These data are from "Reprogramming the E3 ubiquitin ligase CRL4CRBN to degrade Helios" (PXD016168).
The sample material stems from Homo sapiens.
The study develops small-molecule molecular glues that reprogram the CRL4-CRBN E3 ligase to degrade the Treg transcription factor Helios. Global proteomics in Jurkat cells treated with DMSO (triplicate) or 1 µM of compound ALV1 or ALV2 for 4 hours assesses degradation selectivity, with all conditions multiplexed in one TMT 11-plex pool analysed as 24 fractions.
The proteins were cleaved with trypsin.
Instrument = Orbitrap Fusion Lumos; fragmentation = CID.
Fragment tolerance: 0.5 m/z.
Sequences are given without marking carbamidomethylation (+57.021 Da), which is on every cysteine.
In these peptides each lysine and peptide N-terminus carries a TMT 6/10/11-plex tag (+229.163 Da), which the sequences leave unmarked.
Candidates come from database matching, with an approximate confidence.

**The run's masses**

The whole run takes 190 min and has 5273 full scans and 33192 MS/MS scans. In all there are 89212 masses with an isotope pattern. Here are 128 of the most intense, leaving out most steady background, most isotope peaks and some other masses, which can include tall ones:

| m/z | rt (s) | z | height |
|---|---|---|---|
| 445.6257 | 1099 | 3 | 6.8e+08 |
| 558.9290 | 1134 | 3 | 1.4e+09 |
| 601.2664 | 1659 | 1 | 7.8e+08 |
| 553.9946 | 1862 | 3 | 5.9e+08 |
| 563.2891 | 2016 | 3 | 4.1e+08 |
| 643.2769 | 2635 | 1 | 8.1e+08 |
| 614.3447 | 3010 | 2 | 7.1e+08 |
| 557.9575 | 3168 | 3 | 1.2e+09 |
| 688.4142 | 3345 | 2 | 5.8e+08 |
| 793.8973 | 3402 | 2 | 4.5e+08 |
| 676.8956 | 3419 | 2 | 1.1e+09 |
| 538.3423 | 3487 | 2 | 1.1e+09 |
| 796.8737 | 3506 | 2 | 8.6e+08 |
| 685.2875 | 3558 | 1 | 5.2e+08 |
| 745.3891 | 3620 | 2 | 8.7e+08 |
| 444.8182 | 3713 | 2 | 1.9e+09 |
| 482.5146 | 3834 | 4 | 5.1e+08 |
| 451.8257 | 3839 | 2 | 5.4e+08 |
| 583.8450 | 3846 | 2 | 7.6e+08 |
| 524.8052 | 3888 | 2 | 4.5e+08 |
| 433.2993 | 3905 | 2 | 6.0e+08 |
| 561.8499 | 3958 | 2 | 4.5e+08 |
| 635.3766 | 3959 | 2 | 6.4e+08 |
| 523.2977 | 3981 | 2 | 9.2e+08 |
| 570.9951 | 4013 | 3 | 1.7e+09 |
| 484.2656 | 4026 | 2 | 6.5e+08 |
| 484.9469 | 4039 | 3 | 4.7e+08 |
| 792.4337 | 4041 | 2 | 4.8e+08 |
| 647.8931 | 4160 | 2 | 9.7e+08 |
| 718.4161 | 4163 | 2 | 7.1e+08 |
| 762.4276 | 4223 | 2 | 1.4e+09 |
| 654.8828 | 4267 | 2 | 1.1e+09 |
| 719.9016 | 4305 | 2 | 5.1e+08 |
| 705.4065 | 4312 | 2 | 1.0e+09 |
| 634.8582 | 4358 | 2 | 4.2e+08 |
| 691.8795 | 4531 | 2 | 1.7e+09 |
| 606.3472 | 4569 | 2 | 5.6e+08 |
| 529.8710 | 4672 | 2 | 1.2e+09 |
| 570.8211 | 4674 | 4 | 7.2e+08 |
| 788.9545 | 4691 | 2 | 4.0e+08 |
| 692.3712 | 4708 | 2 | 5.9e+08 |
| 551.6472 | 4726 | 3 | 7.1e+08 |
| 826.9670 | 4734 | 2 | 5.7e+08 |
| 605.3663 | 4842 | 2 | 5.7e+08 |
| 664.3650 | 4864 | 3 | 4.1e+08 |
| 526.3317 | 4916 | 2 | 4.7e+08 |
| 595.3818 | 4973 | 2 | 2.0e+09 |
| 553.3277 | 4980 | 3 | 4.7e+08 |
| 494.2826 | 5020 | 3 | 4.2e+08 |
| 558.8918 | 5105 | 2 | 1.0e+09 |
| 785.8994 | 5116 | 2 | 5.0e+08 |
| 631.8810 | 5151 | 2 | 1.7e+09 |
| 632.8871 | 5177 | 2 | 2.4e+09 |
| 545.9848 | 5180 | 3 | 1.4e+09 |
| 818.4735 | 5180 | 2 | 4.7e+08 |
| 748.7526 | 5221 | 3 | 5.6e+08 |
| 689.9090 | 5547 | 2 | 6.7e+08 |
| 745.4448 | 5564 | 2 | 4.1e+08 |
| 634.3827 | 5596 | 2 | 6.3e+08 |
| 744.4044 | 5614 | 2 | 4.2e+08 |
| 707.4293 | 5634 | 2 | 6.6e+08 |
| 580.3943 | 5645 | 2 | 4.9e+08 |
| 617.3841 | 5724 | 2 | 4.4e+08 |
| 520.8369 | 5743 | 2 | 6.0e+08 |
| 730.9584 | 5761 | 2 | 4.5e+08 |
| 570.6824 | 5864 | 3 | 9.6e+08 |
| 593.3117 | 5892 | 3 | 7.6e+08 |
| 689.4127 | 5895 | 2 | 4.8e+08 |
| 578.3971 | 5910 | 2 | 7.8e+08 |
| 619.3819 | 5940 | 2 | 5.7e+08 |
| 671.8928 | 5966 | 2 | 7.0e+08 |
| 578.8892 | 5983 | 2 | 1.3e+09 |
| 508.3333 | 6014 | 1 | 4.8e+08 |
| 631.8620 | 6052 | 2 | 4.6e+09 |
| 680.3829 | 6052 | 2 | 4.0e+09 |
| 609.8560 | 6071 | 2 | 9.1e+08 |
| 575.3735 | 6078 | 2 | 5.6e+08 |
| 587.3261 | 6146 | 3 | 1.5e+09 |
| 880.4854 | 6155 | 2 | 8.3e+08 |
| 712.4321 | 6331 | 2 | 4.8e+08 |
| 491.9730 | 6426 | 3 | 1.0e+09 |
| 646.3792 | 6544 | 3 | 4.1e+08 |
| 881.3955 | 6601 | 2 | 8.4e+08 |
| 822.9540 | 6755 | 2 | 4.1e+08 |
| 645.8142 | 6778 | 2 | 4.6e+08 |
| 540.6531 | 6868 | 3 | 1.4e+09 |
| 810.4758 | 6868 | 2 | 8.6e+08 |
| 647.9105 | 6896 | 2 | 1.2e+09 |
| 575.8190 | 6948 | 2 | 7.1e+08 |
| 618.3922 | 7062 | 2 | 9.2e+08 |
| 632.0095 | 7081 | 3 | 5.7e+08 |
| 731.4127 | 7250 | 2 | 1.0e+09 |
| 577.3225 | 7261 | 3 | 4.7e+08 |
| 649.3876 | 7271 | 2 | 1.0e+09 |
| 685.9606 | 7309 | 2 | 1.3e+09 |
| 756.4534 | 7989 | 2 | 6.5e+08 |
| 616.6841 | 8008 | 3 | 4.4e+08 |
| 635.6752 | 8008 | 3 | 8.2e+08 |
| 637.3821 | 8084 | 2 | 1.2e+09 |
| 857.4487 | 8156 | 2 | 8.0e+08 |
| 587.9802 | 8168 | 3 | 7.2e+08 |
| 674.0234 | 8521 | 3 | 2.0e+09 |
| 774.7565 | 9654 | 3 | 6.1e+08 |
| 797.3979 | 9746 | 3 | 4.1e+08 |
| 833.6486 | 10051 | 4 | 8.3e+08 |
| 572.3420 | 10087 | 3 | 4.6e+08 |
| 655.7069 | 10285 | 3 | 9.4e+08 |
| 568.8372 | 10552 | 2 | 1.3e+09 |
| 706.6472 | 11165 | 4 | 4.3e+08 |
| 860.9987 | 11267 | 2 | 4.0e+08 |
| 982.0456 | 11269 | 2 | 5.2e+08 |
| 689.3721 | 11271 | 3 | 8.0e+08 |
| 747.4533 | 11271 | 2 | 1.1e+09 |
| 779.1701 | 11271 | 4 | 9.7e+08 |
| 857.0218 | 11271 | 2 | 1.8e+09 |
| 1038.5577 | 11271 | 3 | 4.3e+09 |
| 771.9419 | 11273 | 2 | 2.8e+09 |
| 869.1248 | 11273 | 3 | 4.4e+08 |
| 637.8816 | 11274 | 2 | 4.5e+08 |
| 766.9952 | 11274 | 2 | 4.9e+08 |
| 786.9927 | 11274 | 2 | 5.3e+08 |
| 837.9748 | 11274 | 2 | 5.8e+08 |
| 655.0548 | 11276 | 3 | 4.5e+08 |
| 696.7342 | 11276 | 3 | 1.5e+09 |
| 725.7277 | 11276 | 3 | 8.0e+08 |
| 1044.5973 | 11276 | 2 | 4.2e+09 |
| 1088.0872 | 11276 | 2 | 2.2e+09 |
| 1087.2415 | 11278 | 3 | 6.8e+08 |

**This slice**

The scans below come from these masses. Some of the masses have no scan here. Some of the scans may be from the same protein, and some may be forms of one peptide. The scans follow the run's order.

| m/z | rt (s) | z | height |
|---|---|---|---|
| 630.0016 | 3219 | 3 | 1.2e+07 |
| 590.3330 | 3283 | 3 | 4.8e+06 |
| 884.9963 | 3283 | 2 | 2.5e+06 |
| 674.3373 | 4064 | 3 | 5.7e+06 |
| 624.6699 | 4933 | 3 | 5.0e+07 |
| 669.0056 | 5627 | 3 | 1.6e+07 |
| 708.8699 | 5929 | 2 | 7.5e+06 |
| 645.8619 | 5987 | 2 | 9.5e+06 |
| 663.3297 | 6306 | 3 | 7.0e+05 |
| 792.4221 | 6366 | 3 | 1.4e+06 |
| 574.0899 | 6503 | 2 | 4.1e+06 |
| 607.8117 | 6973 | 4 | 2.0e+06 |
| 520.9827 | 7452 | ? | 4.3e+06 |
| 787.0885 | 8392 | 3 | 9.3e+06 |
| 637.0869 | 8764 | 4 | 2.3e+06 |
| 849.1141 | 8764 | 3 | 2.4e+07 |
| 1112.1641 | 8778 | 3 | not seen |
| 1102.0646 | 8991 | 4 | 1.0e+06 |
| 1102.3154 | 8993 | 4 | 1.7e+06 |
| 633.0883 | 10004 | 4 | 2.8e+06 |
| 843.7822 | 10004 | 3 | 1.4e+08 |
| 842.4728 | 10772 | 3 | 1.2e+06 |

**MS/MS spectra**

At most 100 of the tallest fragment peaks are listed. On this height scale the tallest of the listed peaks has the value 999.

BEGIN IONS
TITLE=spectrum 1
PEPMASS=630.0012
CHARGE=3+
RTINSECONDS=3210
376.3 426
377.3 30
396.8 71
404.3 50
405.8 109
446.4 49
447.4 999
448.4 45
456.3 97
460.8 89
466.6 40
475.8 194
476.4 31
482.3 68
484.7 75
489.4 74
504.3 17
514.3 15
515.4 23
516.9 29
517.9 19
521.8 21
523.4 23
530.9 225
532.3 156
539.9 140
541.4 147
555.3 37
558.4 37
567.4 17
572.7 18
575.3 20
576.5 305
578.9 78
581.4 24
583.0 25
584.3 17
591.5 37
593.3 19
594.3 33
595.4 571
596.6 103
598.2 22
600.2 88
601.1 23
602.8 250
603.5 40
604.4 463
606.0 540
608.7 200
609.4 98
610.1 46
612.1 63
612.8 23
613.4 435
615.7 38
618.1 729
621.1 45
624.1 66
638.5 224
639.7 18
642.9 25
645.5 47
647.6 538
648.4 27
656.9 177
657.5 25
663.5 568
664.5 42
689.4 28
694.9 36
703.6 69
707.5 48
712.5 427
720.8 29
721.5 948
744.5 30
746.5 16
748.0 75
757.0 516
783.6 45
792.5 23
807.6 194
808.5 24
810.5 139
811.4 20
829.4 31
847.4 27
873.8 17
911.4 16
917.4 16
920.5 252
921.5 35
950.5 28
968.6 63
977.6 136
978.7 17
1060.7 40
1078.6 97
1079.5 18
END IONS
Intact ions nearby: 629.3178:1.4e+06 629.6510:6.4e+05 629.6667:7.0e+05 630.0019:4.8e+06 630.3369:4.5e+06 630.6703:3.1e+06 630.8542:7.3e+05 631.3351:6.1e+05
ID: HDIPDLGTM(+15.99)SEAK, almost certain, 99%
From: U3 small nucleolar ribonucleoprotein protein IMP4 (IMP4, Q96G21)
Fragment annotation: 447.4 y2; 721.5 b11^2; 595.4 b3; 663.5 y4; 647.6 y10^2; 757.0 b12^2; 604.4 b9-H2O^2; 613.4 b9^2; 712.5 b11-H2O^2; 376.3 y1; 576.5 y3; 920.5 b6; 530.9 b8-H2O^2; 638.5 y10-H2O^2; 807.6 b5; 475.8 y7-H2O^2; 656.9 b10^2; 532.3 y8-H2O^2; 541.4 y8^2; 539.9 b8^2; 810.5 y5; 977.6 b7; 405.8 y5^2; 1078.6 b8; 456.3 y6^2; 460.8 b6^2; 482.3 b2; 968.6 y7; 645.5 y4-H2O; 448.4 y2 iso1; 558.4 y3-H2O; 921.5 b6 iso1; 377.3 y1 iso1; 808.5 b5 iso1; 792.5 y5-H2O; 811.4 y5 iso1; 1079.5 b8 iso1; 978.7 b7 iso1

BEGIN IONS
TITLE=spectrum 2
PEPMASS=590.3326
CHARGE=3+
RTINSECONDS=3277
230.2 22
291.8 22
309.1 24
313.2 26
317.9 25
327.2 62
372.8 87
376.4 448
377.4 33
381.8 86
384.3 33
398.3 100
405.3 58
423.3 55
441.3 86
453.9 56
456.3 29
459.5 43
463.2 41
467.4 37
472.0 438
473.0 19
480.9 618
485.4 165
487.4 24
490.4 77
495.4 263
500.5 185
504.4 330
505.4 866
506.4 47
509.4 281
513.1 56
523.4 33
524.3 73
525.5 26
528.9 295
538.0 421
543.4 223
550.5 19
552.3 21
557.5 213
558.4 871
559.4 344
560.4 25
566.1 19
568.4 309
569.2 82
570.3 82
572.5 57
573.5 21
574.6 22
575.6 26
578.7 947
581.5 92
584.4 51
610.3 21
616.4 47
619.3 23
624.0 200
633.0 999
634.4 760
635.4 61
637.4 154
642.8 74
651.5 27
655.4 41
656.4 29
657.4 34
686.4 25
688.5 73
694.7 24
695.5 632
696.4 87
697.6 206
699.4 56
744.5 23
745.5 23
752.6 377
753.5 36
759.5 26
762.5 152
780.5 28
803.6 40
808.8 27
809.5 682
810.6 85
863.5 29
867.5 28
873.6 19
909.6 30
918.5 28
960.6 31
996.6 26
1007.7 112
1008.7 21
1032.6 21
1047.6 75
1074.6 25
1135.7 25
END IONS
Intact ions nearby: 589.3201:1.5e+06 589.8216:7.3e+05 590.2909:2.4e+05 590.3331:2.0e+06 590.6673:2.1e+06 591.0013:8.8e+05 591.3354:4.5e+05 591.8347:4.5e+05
ID: PASPIGGPTQEEK, almost certain, 99%
From: E1A-binding protein p400 (EP400, Q96L91)
Fragment annotation: 633.0 b11^2; 505.4 y2; 634.4 y3; 809.5 b7; 695.5 b5; 480.9 y6^2; 376.4 y1; 538.0 y8^2; 752.6 b6; 504.4 b9^2; 568.4 b10^2; 528.9 y8-H2O^2; 509.4 y7^2; 495.4 b9-H2O^2; 697.6 b12^2; 624.0 b11-H2O^2; 500.5 y7-H2O^2; 485.4 b3; 762.5 y4; 1007.7 b9; 398.3 b2; 696.4 b5 iso1; 381.8 y4^2; 810.6 b7 iso1; 327.2 b1; 635.4 y3 iso1; 405.3 b7^2; 506.4 y2 iso1; 616.4 y3-H2O; 467.4 b3-H2O; 753.5 b6 iso1; 377.4 y1 iso1; 960.6 y6; 863.5 y5; 1135.7 b10; 1074.6 y8; 487.4 y2-H2O; 744.5 y4-H2O; 1008.7 b9 iso1

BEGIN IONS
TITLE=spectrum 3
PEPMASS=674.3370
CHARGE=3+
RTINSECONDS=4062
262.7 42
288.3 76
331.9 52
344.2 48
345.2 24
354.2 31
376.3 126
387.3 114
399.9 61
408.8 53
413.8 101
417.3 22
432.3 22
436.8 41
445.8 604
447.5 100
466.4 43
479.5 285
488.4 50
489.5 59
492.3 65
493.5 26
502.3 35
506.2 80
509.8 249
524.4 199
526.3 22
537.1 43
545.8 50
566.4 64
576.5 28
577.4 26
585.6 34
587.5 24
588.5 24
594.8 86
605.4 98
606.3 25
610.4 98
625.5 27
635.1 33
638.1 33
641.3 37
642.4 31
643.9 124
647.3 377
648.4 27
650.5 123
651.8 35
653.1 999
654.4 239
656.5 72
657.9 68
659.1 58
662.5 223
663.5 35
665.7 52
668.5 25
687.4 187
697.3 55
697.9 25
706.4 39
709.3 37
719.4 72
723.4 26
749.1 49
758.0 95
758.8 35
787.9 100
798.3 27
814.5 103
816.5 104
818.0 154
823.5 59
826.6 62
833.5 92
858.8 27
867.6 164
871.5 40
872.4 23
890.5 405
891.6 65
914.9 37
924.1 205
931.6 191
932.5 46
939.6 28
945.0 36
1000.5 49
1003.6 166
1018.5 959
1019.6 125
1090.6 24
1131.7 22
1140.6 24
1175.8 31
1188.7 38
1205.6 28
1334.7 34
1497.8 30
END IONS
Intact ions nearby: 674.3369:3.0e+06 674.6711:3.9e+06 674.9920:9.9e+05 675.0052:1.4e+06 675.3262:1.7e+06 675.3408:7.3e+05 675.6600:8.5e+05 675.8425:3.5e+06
ID: DM(+15.99)LGGNGISDEYHVIR, almost certain, 99%
From: Glutaryl-CoA dehydrogenase, mitochondrial (GCDH, Q92947)
Fragment annotation: 1018.5 y8; 445.8 b7^2; 890.5 b7; 509.8 y8^2; 662.5 b4; 924.1 b15^2; 524.4 y4; 931.6 y7; 687.4 y5; 1003.6 b8; 867.6 b14^2; 818.0 b13^2; 1019.6 y8 iso1; 387.3 y3; 816.5 y6; 605.4 b3; 833.5 b6; 288.3 y2; 719.4 b5; 492.3 b2; 891.6 b7 iso1; 566.4 y9^2; 545.8 b9^2; 1000.5 y8-H2O; 932.5 y7 iso1; 1188.7 y10; 663.5 b4 iso1; 502.3 b8^2; 1334.7 b11; 1497.8 b12; 1205.6 b10; 606.3 b3 iso1; 1090.6 b9; 587.5 b3-H2O; 1131.7 y9

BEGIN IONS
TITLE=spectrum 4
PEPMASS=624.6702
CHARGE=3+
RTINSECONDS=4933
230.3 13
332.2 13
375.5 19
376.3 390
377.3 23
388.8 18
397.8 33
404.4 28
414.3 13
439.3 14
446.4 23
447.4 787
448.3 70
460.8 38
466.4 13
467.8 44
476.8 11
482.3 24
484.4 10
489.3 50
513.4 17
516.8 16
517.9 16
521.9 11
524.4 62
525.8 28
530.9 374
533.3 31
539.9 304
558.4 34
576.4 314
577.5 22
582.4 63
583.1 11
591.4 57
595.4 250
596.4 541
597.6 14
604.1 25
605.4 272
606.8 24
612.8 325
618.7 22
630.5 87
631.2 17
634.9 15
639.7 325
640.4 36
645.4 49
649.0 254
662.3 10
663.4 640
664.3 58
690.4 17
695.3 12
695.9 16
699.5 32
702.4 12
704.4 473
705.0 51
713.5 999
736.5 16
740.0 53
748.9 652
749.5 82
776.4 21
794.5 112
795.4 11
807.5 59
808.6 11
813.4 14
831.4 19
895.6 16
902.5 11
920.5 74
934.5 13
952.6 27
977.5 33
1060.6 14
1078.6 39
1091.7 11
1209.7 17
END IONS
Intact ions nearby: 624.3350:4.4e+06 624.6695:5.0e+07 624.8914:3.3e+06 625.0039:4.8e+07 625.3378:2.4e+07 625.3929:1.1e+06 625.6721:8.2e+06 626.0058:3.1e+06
Relative to scan 1, this peptide measures about 15.99 Da lighter. Shared peaks include that scan's b6^2, b7, b8, b8^2, y1, y2, y3 and y4. Shifted by that mass, divided by the ion's charge: scan 1's b9^2 to 605.4, b10^2 to 649.0, b11^2 to 713.5, b12^2 to 748.9, y5 to 794.5.
ID: HDIPDLGTMSEAK, almost certain, 99%
From: U3 small nucleolar ribonucleoprotein protein IMP4 (IMP4, Q96G21)
Fragment annotation: 713.5 b11^2; 447.4 y2; 748.9 b12^2; 663.4 y4; 596.4 b9-H2O^2; 704.4 b11-H2O^2; 376.3 y1; 530.9 b8-H2O^2; 639.7 y10^2; 576.4 y3; 539.9 b8^2; 605.4 b9^2; 649.0 b10^2; 595.4 b3; 794.5 y5; 630.5 y10-H2O^2; 920.5 b6; 524.4 y8-H2O^2; 807.5 b5; 664.3 y4 iso1; 740.0 b12-H2O^2; 489.3 b7^2; 645.4 y4-H2O; 467.8 y7-H2O^2; 1078.6 b8; 460.8 b6^2; 558.4 y3-H2O; 977.5 b7; 397.8 y5^2; 533.3 y8^2; 404.4 b5^2; 952.6 y7; 482.3 b2; 377.3 y1 iso1; 577.5 y3 iso1; 618.7 prec-H2O^3; 776.4 y5-H2O; 1209.7 b9; 795.4 y5 iso1; 808.6 b5 iso1

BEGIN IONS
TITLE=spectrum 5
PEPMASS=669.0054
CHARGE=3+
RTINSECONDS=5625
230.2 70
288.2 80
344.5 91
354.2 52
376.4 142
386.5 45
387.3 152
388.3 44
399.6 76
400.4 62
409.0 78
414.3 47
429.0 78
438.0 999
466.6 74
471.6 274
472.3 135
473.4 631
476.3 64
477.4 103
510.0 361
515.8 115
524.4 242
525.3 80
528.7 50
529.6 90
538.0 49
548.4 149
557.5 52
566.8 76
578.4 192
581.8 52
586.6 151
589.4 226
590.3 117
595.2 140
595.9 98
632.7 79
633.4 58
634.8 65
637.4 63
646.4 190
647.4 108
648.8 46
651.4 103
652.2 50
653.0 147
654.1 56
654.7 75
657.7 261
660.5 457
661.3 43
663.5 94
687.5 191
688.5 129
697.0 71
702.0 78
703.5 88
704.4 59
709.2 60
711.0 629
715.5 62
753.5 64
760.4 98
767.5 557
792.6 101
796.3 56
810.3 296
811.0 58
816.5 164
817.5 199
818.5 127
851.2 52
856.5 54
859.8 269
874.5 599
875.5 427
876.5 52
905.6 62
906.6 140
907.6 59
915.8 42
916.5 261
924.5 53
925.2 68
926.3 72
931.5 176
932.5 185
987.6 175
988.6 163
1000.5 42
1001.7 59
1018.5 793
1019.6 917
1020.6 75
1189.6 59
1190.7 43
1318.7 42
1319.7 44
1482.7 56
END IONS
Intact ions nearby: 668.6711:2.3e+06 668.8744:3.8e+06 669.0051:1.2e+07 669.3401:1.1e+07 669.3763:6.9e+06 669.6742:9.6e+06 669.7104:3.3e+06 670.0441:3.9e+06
Relative to scan 3, the neutral mass is about 15.99 Da lighter. Shared peaks include that scan's y2, y3, y4, y5, y6, y7, y8 and y8^2. Moved by the same mass: that scan's b2 to 476.3, b3 to 589.4, b4 to 646.4, b5 to 703.5, b6 to 817.5.
ID: DMLGGNGISDEYHVIR, almost certain, 99%
From: Glutaryl-CoA dehydrogenase, mitochondrial (GCDH, Q92947)
Fragment annotation: 438.0 b7^2; 1018.5 y8; 473.4 y13^3; 874.5 b7; 875.5 b7 iso1; 510.0 y8^2; 810.3 b13^2; 859.8 b14^2; 524.4 y4; 589.4 b3; 817.5 b6; 687.5 y5; 646.4 b4; 931.5 y7; 987.6 b8; 816.5 y6; 387.3 y3; 586.6 b10-H2O^2 or y10-NH3^2; 595.2 y10^2 or b10^2; 818.5 b6 iso1; 590.3 b3 iso1; 663.5 prec-H2O^3; 344.5 y5^2; 703.5 b5; 525.3 y4 iso1; 288.2 y2; 476.3 b2; 1189.6 b10; 856.5 b7-H2O; 538.0 b9^2; 388.3 y3 iso1; 1190.7 b10 iso1; 1318.7 b11; 1000.5 y8-H2O

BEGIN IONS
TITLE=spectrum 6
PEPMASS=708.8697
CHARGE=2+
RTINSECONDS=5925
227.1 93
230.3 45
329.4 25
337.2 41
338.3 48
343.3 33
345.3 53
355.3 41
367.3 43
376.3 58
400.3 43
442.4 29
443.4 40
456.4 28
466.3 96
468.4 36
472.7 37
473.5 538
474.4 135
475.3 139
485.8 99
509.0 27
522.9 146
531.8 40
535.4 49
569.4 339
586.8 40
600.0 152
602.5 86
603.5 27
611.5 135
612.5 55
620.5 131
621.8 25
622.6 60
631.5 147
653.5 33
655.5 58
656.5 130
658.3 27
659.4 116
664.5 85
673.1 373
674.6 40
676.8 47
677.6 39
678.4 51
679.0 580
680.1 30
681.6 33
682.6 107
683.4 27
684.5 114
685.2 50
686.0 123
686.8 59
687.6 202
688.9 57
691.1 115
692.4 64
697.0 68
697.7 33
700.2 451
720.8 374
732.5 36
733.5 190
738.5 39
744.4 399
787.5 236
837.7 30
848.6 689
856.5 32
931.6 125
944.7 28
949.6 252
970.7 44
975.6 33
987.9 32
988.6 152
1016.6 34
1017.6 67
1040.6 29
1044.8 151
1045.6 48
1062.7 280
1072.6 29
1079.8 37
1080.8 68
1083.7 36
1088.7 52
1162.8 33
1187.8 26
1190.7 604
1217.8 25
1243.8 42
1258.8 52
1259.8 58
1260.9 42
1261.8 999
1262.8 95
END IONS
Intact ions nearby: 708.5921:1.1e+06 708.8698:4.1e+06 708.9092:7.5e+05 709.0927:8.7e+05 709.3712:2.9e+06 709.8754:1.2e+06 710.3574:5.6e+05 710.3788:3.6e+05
ID: DQFLDTLQAH, almost certain, 99%
From: Condensin complex subunit 1 (NCAPD2, Q15021)
Fragment annotation: 1261.8 b9; 848.6 b5; 1190.7 b8; 473.5 b2; 700.2 prec-H2O^2; 569.4 y5; 1062.7 b7; 949.6 b6; 733.5 b4; 1044.8 b7-H2O; 474.4 b2 iso1; 620.5 b3; 931.6 b6-H2O; 684.5 y6; 1262.8 b9 iso1; 227.1 y2; 602.5 b3-H2O; 345.3 b1; 338.3 y3-NH3; 1243.8 b9-H2O; 337.2 y3-H2O; 355.3 y3; 468.4 y4; 1162.8 a8; 1072.6 y9; 456.4 b2-NH3

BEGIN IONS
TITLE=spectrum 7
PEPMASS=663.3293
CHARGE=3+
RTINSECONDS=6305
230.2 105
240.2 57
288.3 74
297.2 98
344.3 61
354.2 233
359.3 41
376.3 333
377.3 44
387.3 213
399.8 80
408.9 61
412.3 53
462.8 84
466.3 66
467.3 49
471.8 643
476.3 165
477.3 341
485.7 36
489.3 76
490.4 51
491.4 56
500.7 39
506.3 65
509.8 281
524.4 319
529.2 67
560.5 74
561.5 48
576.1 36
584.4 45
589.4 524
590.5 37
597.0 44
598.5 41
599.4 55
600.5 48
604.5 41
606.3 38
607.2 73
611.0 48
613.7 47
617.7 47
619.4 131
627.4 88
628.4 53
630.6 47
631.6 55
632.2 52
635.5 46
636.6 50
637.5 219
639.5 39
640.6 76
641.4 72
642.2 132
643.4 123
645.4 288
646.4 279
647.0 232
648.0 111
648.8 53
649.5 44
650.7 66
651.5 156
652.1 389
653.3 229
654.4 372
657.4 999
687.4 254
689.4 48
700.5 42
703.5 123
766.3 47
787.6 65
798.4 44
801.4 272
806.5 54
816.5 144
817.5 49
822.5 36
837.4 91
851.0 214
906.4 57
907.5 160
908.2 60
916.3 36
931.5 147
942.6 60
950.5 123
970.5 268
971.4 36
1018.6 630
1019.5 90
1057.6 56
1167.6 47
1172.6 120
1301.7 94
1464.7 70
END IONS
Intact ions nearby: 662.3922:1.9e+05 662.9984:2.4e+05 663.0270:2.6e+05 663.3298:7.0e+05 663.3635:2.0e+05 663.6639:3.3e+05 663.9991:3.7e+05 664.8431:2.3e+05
Against scan 5, this peptide measures about 17.03 Da lighter. Shared peaks include that scan's y3, y4, y5, y5^2, y6, y7, y8 and y8^2. Shifted by that mass, divided by the ion's charge: scan 5's b8 to 970.5, b10 to 1172.6, b11 to 1301.7, b13^2 to 801.4, b14^2 to 851.0.
ID: DMLGGN(-17.03)GISDEYHVIR, about even, 60%; else something else, about even, 40%
From: Glutaryl-CoA dehydrogenase, mitochondrial (GCDH, Q92947), if the peptide is right
Fragment annotation: 657.4 prec-H2O^3; 1018.6 y8; 589.4 b3; 524.4 y4; 509.8 y8^2; 801.4 b13^2; 970.5 b8; 687.4 y5; 851.0 b14^2; 387.3 y3; 476.3 b2; 907.5 b15^2; 651.5 b11^2; 931.5 y7; 816.5 y6; 703.5 b5; 1172.6 b10; 1301.7 b11; 1019.5 y8 iso1; 288.3 y2; 1464.7 b12; 466.3 y7^2; 408.9 y6^2; 344.3 y5^2; 1057.6 b9; 817.5 y6 iso1; 700.5 y13^2; 590.5 b3 iso1; 971.4 b8 iso1; 822.5 y15^2

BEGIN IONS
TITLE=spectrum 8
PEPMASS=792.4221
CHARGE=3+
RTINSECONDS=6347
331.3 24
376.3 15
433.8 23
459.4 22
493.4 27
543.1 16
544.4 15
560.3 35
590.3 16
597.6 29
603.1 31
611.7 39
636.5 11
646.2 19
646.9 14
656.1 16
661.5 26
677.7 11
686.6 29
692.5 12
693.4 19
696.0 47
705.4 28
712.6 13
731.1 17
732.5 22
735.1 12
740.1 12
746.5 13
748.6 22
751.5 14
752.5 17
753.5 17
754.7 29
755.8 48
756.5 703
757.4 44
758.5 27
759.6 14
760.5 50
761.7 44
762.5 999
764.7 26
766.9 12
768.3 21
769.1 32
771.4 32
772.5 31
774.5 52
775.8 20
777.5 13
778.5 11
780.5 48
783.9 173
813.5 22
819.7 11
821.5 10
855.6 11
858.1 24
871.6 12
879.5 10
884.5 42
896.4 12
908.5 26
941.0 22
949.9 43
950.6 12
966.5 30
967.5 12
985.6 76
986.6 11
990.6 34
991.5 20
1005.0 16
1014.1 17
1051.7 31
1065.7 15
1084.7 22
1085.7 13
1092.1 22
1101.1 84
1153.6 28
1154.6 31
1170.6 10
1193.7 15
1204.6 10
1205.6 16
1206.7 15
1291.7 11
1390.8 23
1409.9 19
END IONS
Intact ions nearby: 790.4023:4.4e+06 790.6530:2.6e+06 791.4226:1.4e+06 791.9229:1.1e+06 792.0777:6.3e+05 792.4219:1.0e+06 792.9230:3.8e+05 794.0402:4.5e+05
ID: AVGSPATATPDLVSM(+15.99)ATTQGVR, highly likely, 90%
From: E1A-binding protein p400 (EP400, Q96L91)
Fragment annotation: 1101.1 b21^2; 985.6 b9; 696.0 y13^2; 884.5 b8; 560.3 y5; 1051.7 b20^2; 966.5 y9; 705.4 b13^2; 661.5 y6; 858.1 b16^2; 331.3 y3; 1390.8 y13; 813.5 b7; 732.5 y7; 459.4 y4; 967.5 y9 iso1; 986.6 b9 iso1

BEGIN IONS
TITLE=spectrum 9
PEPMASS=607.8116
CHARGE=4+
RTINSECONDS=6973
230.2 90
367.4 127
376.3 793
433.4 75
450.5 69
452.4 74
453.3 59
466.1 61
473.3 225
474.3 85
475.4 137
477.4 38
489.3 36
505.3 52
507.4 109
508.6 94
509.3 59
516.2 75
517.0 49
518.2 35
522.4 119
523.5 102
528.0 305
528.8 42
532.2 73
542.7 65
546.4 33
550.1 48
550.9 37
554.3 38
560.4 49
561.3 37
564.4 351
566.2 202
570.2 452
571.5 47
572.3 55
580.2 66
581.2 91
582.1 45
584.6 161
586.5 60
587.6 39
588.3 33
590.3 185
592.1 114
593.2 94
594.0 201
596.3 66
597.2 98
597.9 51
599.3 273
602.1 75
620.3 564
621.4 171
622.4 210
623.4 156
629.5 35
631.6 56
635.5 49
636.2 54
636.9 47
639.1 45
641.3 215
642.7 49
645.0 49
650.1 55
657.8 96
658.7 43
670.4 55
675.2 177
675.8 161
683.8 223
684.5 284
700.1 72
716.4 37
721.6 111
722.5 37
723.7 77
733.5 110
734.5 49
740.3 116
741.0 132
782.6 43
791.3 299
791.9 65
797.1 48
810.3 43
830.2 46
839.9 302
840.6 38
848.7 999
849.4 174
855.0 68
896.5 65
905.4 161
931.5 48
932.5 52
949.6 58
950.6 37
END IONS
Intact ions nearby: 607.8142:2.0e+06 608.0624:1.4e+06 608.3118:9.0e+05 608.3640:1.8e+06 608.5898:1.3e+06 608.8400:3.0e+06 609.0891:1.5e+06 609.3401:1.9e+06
Against scan 6, this peptide measures about 1011.49 Da heavier. Recurring here: that scan's b2, b4 and b6.
ID: DQFLDTLQAHGHDVNSFVR, almost certain, 99%
From: Condensin complex subunit 1 (NCAPD2, Q15021)
Fragment annotation: 848.7 y15^2; 570.2 b13^3; 528.0 y14^3; 791.3 y14^2; 473.3 b2; 683.8 y12^2; 641.3 b15^3; 622.4 y5; 566.2 y15^3; 905.4 y16^2; 584.6 y10^2; 740.3 y13^2; 721.6 y6; 733.5 b4; 474.3 b2 iso1; 949.6 b6; 734.5 b4 iso1; 950.6 b6 iso1; 722.5 y6 iso1

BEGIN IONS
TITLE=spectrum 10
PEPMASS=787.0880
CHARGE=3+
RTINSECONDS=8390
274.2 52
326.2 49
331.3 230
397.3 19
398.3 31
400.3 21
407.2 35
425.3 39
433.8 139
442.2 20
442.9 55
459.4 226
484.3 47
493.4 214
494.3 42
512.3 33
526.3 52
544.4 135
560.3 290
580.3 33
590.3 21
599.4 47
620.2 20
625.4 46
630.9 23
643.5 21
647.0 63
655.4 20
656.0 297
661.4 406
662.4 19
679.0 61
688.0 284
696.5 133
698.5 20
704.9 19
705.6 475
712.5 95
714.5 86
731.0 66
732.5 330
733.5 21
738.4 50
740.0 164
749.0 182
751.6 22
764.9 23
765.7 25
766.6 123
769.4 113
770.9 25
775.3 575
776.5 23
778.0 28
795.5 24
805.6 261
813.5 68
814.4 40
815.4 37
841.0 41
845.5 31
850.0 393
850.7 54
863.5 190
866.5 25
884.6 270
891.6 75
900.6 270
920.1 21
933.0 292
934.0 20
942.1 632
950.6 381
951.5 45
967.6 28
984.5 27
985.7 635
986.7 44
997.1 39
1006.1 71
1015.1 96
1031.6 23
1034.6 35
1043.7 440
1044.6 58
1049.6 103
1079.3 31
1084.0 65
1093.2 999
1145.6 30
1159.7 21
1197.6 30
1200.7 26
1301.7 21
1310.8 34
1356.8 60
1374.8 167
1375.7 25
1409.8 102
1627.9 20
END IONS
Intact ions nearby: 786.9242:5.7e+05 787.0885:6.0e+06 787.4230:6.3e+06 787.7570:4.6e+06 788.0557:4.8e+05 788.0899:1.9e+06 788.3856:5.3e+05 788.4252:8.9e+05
Relative to scan 8, the neutral mass is about 16.00 Da lighter. Shared peaks include that scan's b8, b9, b13^2, y3, y4, y5, y6 and y7. Shifted by that mass, divided by the ion's charge: scan 8's b16^2 to 850.0, b20^2 to 1043.7, b21^2 to 1093.2, y9 to 950.6, y13 to 1374.8.
ID: AVGSPATATPDLVSMATTQGVR, almost certain, 99%
From: E1A-binding protein p400 (EP400, Q96L91)
Fragment annotation: 1093.2 b21^2; 985.7 b9; 942.1 b18-H2O^2; 705.6 b13^2; 1043.7 b20^2; 661.4 y6; 850.0 b16^2; 950.6 y9; 732.5 y7; 656.0 b12^2; 560.3 y5; 688.0 y13^2; 900.6 b17^2; 884.6 b8; 805.6 b15-H2O^2; 331.3 y3; 459.4 y4; 493.4 b9^2; 863.5 y8; 749.0 b14^2; 1374.8 y13; 740.0 b14-H2O^2; 544.4 b4; 696.5 b13-H2O^2; 1049.6 y10; 1409.8 b13; 1015.1 b19^2; 712.5 b6; 714.5 y7-H2O; 891.6 b17-H2O^2; 1006.1 b19-H2O^2; 813.5 b7; 647.0 b12-H2O^2; 1356.8 y13-H2O; 274.2 y2; 738.4 y14^2; 599.4 b11^2; 951.5 y9 iso1; 986.7 b9 iso1; 814.4 b7 iso1; 1034.6 b20-H2O^2; 1310.8 b12; 845.5 y8-H2O; 1197.6 b11; 967.6 b9-H2O; 1375.7 y13 iso1; 795.5 b7-H2O; 1031.6 y10-H2O; 400.3 b2; 643.5 y6-H2O; 733.5 y7 iso1; 1627.9 b15; 662.4 y6 iso1

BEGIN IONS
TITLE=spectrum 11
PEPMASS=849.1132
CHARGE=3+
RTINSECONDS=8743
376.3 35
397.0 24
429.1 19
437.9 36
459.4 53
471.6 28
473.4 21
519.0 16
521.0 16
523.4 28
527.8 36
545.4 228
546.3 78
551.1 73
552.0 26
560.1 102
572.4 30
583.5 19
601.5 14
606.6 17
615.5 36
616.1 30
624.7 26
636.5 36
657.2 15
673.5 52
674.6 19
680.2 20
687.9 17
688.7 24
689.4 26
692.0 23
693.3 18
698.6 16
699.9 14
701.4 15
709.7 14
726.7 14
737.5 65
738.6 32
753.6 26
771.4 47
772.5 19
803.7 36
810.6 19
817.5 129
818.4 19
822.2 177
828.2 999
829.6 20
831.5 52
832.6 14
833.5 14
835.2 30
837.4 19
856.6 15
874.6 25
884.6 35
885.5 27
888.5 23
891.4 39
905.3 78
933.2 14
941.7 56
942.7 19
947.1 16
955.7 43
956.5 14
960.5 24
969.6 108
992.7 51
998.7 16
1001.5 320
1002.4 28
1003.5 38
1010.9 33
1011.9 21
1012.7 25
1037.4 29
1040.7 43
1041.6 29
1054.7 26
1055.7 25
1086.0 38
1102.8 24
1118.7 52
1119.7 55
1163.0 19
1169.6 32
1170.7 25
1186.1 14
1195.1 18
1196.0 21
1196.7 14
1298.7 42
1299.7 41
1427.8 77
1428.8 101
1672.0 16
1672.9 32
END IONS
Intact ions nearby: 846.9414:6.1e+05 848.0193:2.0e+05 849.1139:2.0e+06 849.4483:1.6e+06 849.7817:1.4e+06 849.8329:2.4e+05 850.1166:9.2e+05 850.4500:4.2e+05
ID: LSDPELGVEEEPFHTIM(+15.99)K, almost certain, 99%
From: Condensin complex subunit 1 (NCAPD2, Q15021)
Fragment annotation: 1001.5 y15^2; 545.4 b3; 560.1 y7^2; 546.3 b3 iso1; 1427.8 b11; 737.5 y4; 941.7 b7; 1118.7 y7; 831.5 y12^2; 771.4 b5; 1040.7 b8; 955.7 b15^2; 1298.7 b10; 1299.7 b10 iso1; 636.5 y3; 884.6 b6; 376.3 y1; 738.6 y4 iso1; 1169.6 b9; 1041.6 b8 iso1; 523.4 y2; 1170.7 b9 iso1; 874.6 y5; 942.7 b7 iso1; 772.5 b5 iso1

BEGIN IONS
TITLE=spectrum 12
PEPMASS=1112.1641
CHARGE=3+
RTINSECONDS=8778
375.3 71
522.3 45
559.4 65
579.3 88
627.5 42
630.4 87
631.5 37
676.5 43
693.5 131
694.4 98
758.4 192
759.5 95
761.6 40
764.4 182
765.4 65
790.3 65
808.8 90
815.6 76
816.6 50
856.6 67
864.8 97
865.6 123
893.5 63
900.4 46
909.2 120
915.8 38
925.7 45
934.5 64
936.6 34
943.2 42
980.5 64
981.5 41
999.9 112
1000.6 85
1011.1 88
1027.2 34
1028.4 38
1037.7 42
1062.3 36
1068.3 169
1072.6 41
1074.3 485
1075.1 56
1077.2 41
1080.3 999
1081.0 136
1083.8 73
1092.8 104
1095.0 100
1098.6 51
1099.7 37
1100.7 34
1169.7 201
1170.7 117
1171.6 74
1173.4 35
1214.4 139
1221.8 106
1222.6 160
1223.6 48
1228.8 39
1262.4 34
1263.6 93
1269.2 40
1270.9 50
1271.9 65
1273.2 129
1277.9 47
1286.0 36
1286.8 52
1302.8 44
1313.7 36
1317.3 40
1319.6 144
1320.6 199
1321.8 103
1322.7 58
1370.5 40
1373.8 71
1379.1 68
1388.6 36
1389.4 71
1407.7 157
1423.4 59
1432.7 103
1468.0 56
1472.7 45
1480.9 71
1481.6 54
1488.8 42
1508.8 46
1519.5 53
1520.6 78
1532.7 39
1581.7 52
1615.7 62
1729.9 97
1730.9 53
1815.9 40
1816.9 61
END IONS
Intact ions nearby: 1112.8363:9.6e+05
ID: ESLAQGPDAATTDELSSLGS(+79.97)DSEANGFAER, more likely than not, 75%; else ESLAQGPDAATTDELSSLGSDS(+79.97)EANGFAER, less likely, 10%; else ESLAQGPDAATTDELSS(+79.97)LGSDSEANGFAER, less likely, 10%
The doubt is over which residue is modified.
From: TBC1 domain family member 10A (TBC1D10A, Q9BXI6)
Fragment annotation, assuming the first: 1074.3 y20-H2O^2; 1169.7 b10; 758.4 b5; 764.4 y7; 1319.6 y12; 693.5 y6; 1170.7 b10 iso1; 1221.8 b22^2; 1432.7 y13; 759.5 b5 iso1; 579.3 y5; 630.4 b4; 815.6 b6; 375.3 y3; 559.4 b3; 765.4 y7 iso1; 980.5 y9; 893.5 y8; 1098.6 b9; 816.6 b6 iso1; 522.3 y4; 1488.8 y29^2; 981.5 y9 iso1; 1815.9 b16; 631.5 b4 iso1; 1099.7 b9 iso1; 1388.6 y27^2

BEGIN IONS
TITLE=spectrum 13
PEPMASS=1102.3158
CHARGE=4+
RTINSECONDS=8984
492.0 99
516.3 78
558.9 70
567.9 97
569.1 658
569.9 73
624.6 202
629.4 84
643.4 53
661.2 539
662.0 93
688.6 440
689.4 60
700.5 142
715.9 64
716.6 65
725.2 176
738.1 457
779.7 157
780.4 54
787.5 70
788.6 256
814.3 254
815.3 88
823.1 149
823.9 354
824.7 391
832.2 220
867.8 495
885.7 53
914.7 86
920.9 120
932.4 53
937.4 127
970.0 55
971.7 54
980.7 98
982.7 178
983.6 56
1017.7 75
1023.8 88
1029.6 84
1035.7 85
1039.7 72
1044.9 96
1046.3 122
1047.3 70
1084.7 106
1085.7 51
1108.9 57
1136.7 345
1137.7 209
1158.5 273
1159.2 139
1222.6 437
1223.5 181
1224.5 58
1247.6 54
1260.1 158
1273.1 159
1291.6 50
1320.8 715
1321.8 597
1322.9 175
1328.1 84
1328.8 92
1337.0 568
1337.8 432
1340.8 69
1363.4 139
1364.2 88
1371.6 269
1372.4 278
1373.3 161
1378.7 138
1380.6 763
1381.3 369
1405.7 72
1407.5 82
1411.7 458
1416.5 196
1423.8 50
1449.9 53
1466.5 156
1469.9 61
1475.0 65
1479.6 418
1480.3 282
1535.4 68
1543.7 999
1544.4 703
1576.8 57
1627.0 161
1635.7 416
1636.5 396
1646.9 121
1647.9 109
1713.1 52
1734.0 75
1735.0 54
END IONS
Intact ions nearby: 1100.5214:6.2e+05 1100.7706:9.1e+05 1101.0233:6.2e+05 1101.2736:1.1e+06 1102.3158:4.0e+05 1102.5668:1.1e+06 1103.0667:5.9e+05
ID: FEHGSPSYIQ(+0.98)VTSPLSQQVQTQSPTQPSPGPGQALQNVR, about even, 45%; else FEHGSPSYIQVTSPLSQ(+0.98)QVQTQSPTQPSPGPGQALQNVR, less likely, 20%; else FEHGSPSYIQVTSPLSQQ(+0.98)VQTQSPTQPSPGPGQALQNVR, less likely, 10%; else FEHGSPSYIQVTSPLSQQVQTQSPTQPSPGPGQALQNVR selected as M+1, less likely, 10%; else something else, less likely, 15%
From: E1A-binding protein p400 (EP400, Q96L91) (or a close relative)
Fragment annotation, assuming the first: 1543.7 b26^2; 1380.6 b23^2; 1320.8 y13; 569.1 y11^2; 1321.8 y13 iso1; 1337.0 b22^2; 1222.6 b20^2; 1479.6 b25^2; 1635.7 b28^2; 823.9 y16^2; 1136.7 y11; 1372.4 y26^2; 1158.5 b19^2; 1137.7 y11 iso1; 624.6 b9^2; 725.2 y14^2; 1627.0 b28-H2O^2; 1273.1 b21^2; 1466.5 y28^2; 700.5 y6 or b4; 1363.4 y26-H2O^2; 937.4 b15^2; 1046.3 y20^2; 1646.9 y16; 1647.9 y16 iso1; 492.0 y9^2; 567.9 b8^2; 1044.9 b17^2; 629.4 y5; 516.3 y4; 1734.0 y17; 1039.7 y10; 787.5 b5; 1576.8 b12; 1247.6 b9; 1735.0 y17 iso1; 643.4 b3; 1713.1 b30^2

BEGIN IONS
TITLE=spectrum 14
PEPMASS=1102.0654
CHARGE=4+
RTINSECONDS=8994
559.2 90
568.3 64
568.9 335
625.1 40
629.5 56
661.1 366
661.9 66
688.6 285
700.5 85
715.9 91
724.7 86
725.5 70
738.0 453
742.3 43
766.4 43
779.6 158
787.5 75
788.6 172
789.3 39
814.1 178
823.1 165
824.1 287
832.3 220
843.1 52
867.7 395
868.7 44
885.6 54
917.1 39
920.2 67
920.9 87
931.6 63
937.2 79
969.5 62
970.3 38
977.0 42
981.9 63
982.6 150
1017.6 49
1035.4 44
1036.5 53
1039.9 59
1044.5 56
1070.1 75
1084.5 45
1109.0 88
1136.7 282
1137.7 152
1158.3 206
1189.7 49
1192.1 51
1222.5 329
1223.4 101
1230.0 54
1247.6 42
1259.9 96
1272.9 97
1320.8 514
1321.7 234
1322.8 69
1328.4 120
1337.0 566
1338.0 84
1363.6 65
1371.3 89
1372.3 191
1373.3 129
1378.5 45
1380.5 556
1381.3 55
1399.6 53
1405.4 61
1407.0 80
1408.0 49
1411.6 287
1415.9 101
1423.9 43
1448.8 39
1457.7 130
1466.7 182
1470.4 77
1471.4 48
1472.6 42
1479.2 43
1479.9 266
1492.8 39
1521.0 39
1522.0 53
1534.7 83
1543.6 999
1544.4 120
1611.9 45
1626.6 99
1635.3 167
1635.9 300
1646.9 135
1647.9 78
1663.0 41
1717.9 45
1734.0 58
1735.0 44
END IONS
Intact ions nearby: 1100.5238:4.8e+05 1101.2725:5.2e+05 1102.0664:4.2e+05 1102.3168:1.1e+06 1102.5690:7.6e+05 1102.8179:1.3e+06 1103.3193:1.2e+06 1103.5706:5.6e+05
ID: FEHGSPSYIQVTSPLSQQVQTQSPTQPSPGPGQALQNVR, almost certain, 99%
From: E1A-binding protein p400 (EP400, Q96L91) (or a close relative)
Fragment annotation: 1543.6 b26^2; 1337.0 b22^2; 1380.5 b23^2; 1320.8 y13; 738.0 b11^2; 867.7 y17^2 or y8-H2O; 661.1 y13^2; 568.9 y11^2; 1222.5 b20^2; 824.1 y16^2; 688.6 b10^2; 1136.7 y11; 1321.7 y13 iso1; 832.3 b13^2; 1158.3 b19^2; 1372.3 y26^2; 1466.7 y28^2; 788.6 b12^2; 1635.3 b28^2; 1137.7 y11 iso1; 982.6 y9; 1646.9 y16; 1415.9 y27^2; 1626.6 b28-H2O^2; 1272.9 b21^2; 1371.3 b23-H2O^2; 1109.0 b18^2; 700.5 y6 or b4; 1647.9 y16 iso1; 787.5 b5; 981.9 y19^2; 1734.0 y17; 629.5 y5; 885.6 y8; 1717.9 y32^2; 1735.0 y17 iso1; 1479.2 b25^2; 1247.6 b9; 1663.0 b13; 1448.8 y14

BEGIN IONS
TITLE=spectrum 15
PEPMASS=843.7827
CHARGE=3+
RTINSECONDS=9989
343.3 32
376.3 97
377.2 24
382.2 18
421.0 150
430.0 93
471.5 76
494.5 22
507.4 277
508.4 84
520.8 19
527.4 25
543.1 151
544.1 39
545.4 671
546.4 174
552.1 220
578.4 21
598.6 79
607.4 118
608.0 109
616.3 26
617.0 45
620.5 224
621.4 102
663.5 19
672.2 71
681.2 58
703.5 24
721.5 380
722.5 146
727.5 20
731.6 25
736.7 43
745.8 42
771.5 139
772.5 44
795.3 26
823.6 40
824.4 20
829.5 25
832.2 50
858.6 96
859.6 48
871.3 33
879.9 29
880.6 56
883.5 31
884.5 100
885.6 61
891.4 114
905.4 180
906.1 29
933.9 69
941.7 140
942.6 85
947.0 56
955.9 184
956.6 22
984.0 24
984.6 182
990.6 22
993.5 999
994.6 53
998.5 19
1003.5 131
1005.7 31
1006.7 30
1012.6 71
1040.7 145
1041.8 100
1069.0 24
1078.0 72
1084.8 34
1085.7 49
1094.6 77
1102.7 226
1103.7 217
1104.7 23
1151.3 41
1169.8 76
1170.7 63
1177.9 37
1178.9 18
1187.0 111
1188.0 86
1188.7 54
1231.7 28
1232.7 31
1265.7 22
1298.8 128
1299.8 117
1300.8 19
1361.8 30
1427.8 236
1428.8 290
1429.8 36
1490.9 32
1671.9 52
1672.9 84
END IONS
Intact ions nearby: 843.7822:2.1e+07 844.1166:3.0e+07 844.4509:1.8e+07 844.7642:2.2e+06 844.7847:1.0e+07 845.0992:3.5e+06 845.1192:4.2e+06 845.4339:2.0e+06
Relative to scan 11, this peptide measures about 15.99 Da lighter. Recurring here: scan 11's b6, b7, b8, b9, b10, b11, b15^2 and y1. Moved by the same mass: that scan's y2 to 507.4, y3 to 620.5, y4 to 721.5, y5 to 858.6, y7 to 1102.7.
ID: LSDPELGVEEEPFHTIMK, almost certain, 99%
From: Condensin complex subunit 1 (NCAPD2, Q15021)
Fragment annotation: 545.4 b3; 721.5 y4; 507.4 y2; 1427.8 b11; 1102.7 y7; 620.5 y3; 552.1 y7^2; 955.9 b15^2; 905.4 b14^2; 546.4 b3 iso1; 722.5 y4 iso1; 1040.7 b8; 941.7 b7; 771.5 b5; 1298.8 b10; 1299.8 b10 iso1; 621.4 y3 iso1; 1041.8 b8 iso1; 884.5 b6; 376.3 y1; 858.6 y5; 430.0 y5^2; 942.6 b7 iso1; 508.4 y2 iso1; 1169.8 b9; 1170.7 b9 iso1; 885.6 b6 iso1; 681.2 y9^2; 1671.9 b13; 859.6 y5 iso1; 772.5 b5 iso1; 823.6 y12^2; 1084.8 y7-H2O; 343.3 b1; 1005.7 y6; 1231.7 y8; 527.4 b3-H2O; 703.5 y4-H2O; 377.2 y1 iso1

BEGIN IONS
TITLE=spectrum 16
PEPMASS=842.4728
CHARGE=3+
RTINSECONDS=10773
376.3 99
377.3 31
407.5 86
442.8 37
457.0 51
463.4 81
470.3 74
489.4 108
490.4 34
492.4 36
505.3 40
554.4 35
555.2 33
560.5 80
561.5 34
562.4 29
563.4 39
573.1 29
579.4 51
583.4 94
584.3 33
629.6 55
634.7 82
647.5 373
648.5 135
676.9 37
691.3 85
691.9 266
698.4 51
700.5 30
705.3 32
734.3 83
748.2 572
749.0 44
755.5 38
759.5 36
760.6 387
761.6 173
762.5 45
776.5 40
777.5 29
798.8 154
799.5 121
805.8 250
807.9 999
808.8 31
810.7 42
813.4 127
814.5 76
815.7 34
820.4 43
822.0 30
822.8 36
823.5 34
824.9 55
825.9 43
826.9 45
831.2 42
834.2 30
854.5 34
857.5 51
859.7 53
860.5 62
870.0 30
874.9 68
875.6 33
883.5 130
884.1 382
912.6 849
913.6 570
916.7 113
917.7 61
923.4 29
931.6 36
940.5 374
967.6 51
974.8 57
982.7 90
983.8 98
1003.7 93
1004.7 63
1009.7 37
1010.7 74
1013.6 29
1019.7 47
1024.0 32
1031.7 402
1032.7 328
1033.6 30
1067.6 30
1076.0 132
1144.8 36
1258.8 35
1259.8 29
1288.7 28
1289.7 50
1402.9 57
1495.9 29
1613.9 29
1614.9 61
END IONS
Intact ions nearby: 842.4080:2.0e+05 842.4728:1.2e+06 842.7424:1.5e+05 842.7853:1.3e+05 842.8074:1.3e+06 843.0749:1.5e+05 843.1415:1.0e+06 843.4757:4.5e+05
ID: FDHALVPEENIN(+0.98)GVISALK, almost certain, 98%
From: Cytosolic arginine sensor for mTORC1 subunit 2 (CASTOR2, A6NHX0)
Fragment annotation: 807.9 y13^2; 912.6 b6; 748.2 b11^2; 1031.7 y8; 760.6 y5; 940.5 b15^2; 647.5 y4; 1032.7 y8 iso1; 805.8 b12^2; 761.6 y5 iso1; 798.8 y13-H2O^2; 648.5 y4 iso1; 1076.0 b18^2; 883.5 b14^2; 813.4 b5; 916.7 y7; 489.4 y2; 376.3 y1; 983.8 b16^2; 407.5 b5^2; 691.3 b10^2; 634.7 b9^2; 560.5 y3; 814.5 b5 iso1; 917.7 y7 iso1; 859.7 y6; 1009.7 b7; 492.4 b2; 1144.8 y9; 1258.8 y10; 490.4 y2 iso1; 561.5 y3 iso1; 834.2 b13^2; 700.5 b4; 1613.9 y13; 1259.8 y10 iso1

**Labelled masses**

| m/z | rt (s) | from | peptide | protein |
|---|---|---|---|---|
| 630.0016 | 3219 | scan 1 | HDIPDLGTM(+15.99)SEAK | IMP4 |
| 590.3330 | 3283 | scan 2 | PASPIGGPTQEEK | EP400 |
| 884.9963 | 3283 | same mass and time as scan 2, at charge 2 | PASPIGGPTQEEK | EP400 |
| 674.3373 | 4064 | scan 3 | DM(+15.99)LGGNGISDEYHVIR | GCDH |
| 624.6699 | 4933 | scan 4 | HDIPDLGTMSEAK | IMP4 |
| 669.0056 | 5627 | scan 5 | DMLGGNGISDEYHVIR | GCDH |
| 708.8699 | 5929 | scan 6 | DQFLDTLQAH | NCAPD2 |
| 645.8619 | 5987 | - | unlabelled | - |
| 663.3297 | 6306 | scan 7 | DMLGGN(-17.03)GISDEYHVIR (uncertain) | GCDH, if the peptide is right |
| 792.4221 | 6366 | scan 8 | AVGSPATATPDLVSM(+15.99)ATTQGVR | EP400 |
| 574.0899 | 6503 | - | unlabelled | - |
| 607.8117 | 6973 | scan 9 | DQFLDTLQAHGHDVNSFVR | NCAPD2 |
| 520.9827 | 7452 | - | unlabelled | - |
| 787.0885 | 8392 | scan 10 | AVGSPATATPDLVSMATTQGVR | EP400 |
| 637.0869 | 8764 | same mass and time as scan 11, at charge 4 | LSDPELGVEEEPFHTIM(+15.99)K | NCAPD2 |
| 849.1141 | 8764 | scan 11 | LSDPELGVEEEPFHTIM(+15.99)K | NCAPD2 |
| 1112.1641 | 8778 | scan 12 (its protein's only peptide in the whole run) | ESLAQGPDAATTDELSSLGS(+79.97)DSEANGFAER (site uncertain) | TBC1D10A (rests on one peptide) |
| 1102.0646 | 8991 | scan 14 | FEHGSPSYIQVTSPLSQQVQTQSPTQPSPGPGQALQNVR | EP400 (or a close relative) |
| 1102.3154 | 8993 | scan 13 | FEHGSPSYIQ(+0.98)VTSPLSQQVQTQSPTQPSPGPGQALQNVR (modification uncertain) | EP400 (or a close relative) |
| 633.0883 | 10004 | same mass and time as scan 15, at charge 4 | LSDPELGVEEEPFHTIMK | NCAPD2 |
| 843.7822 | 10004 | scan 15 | LSDPELGVEEEPFHTIMK | NCAPD2 |
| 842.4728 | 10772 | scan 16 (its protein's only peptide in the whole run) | FDHALVPEENIN(+0.98)GVISALK | CASTOR2 (rests on one peptide) |

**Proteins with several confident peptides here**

- Scans 2, 8, 10, 13 and 14: 3 peptides of E1A-binding protein p400 (EP400, Q96L91). These scans cover residues 113-151, 1730-1742 and 2683-2704 of its 3159 residues. 1 of the peptides could also come from a close relative.
- Scans 6, 9, 11 and 15: 3 peptides of Condensin complex subunit 1 (NCAPD2, Q15021). These scans cover residues 363-381 and 1174-1191 of its 1401 residues.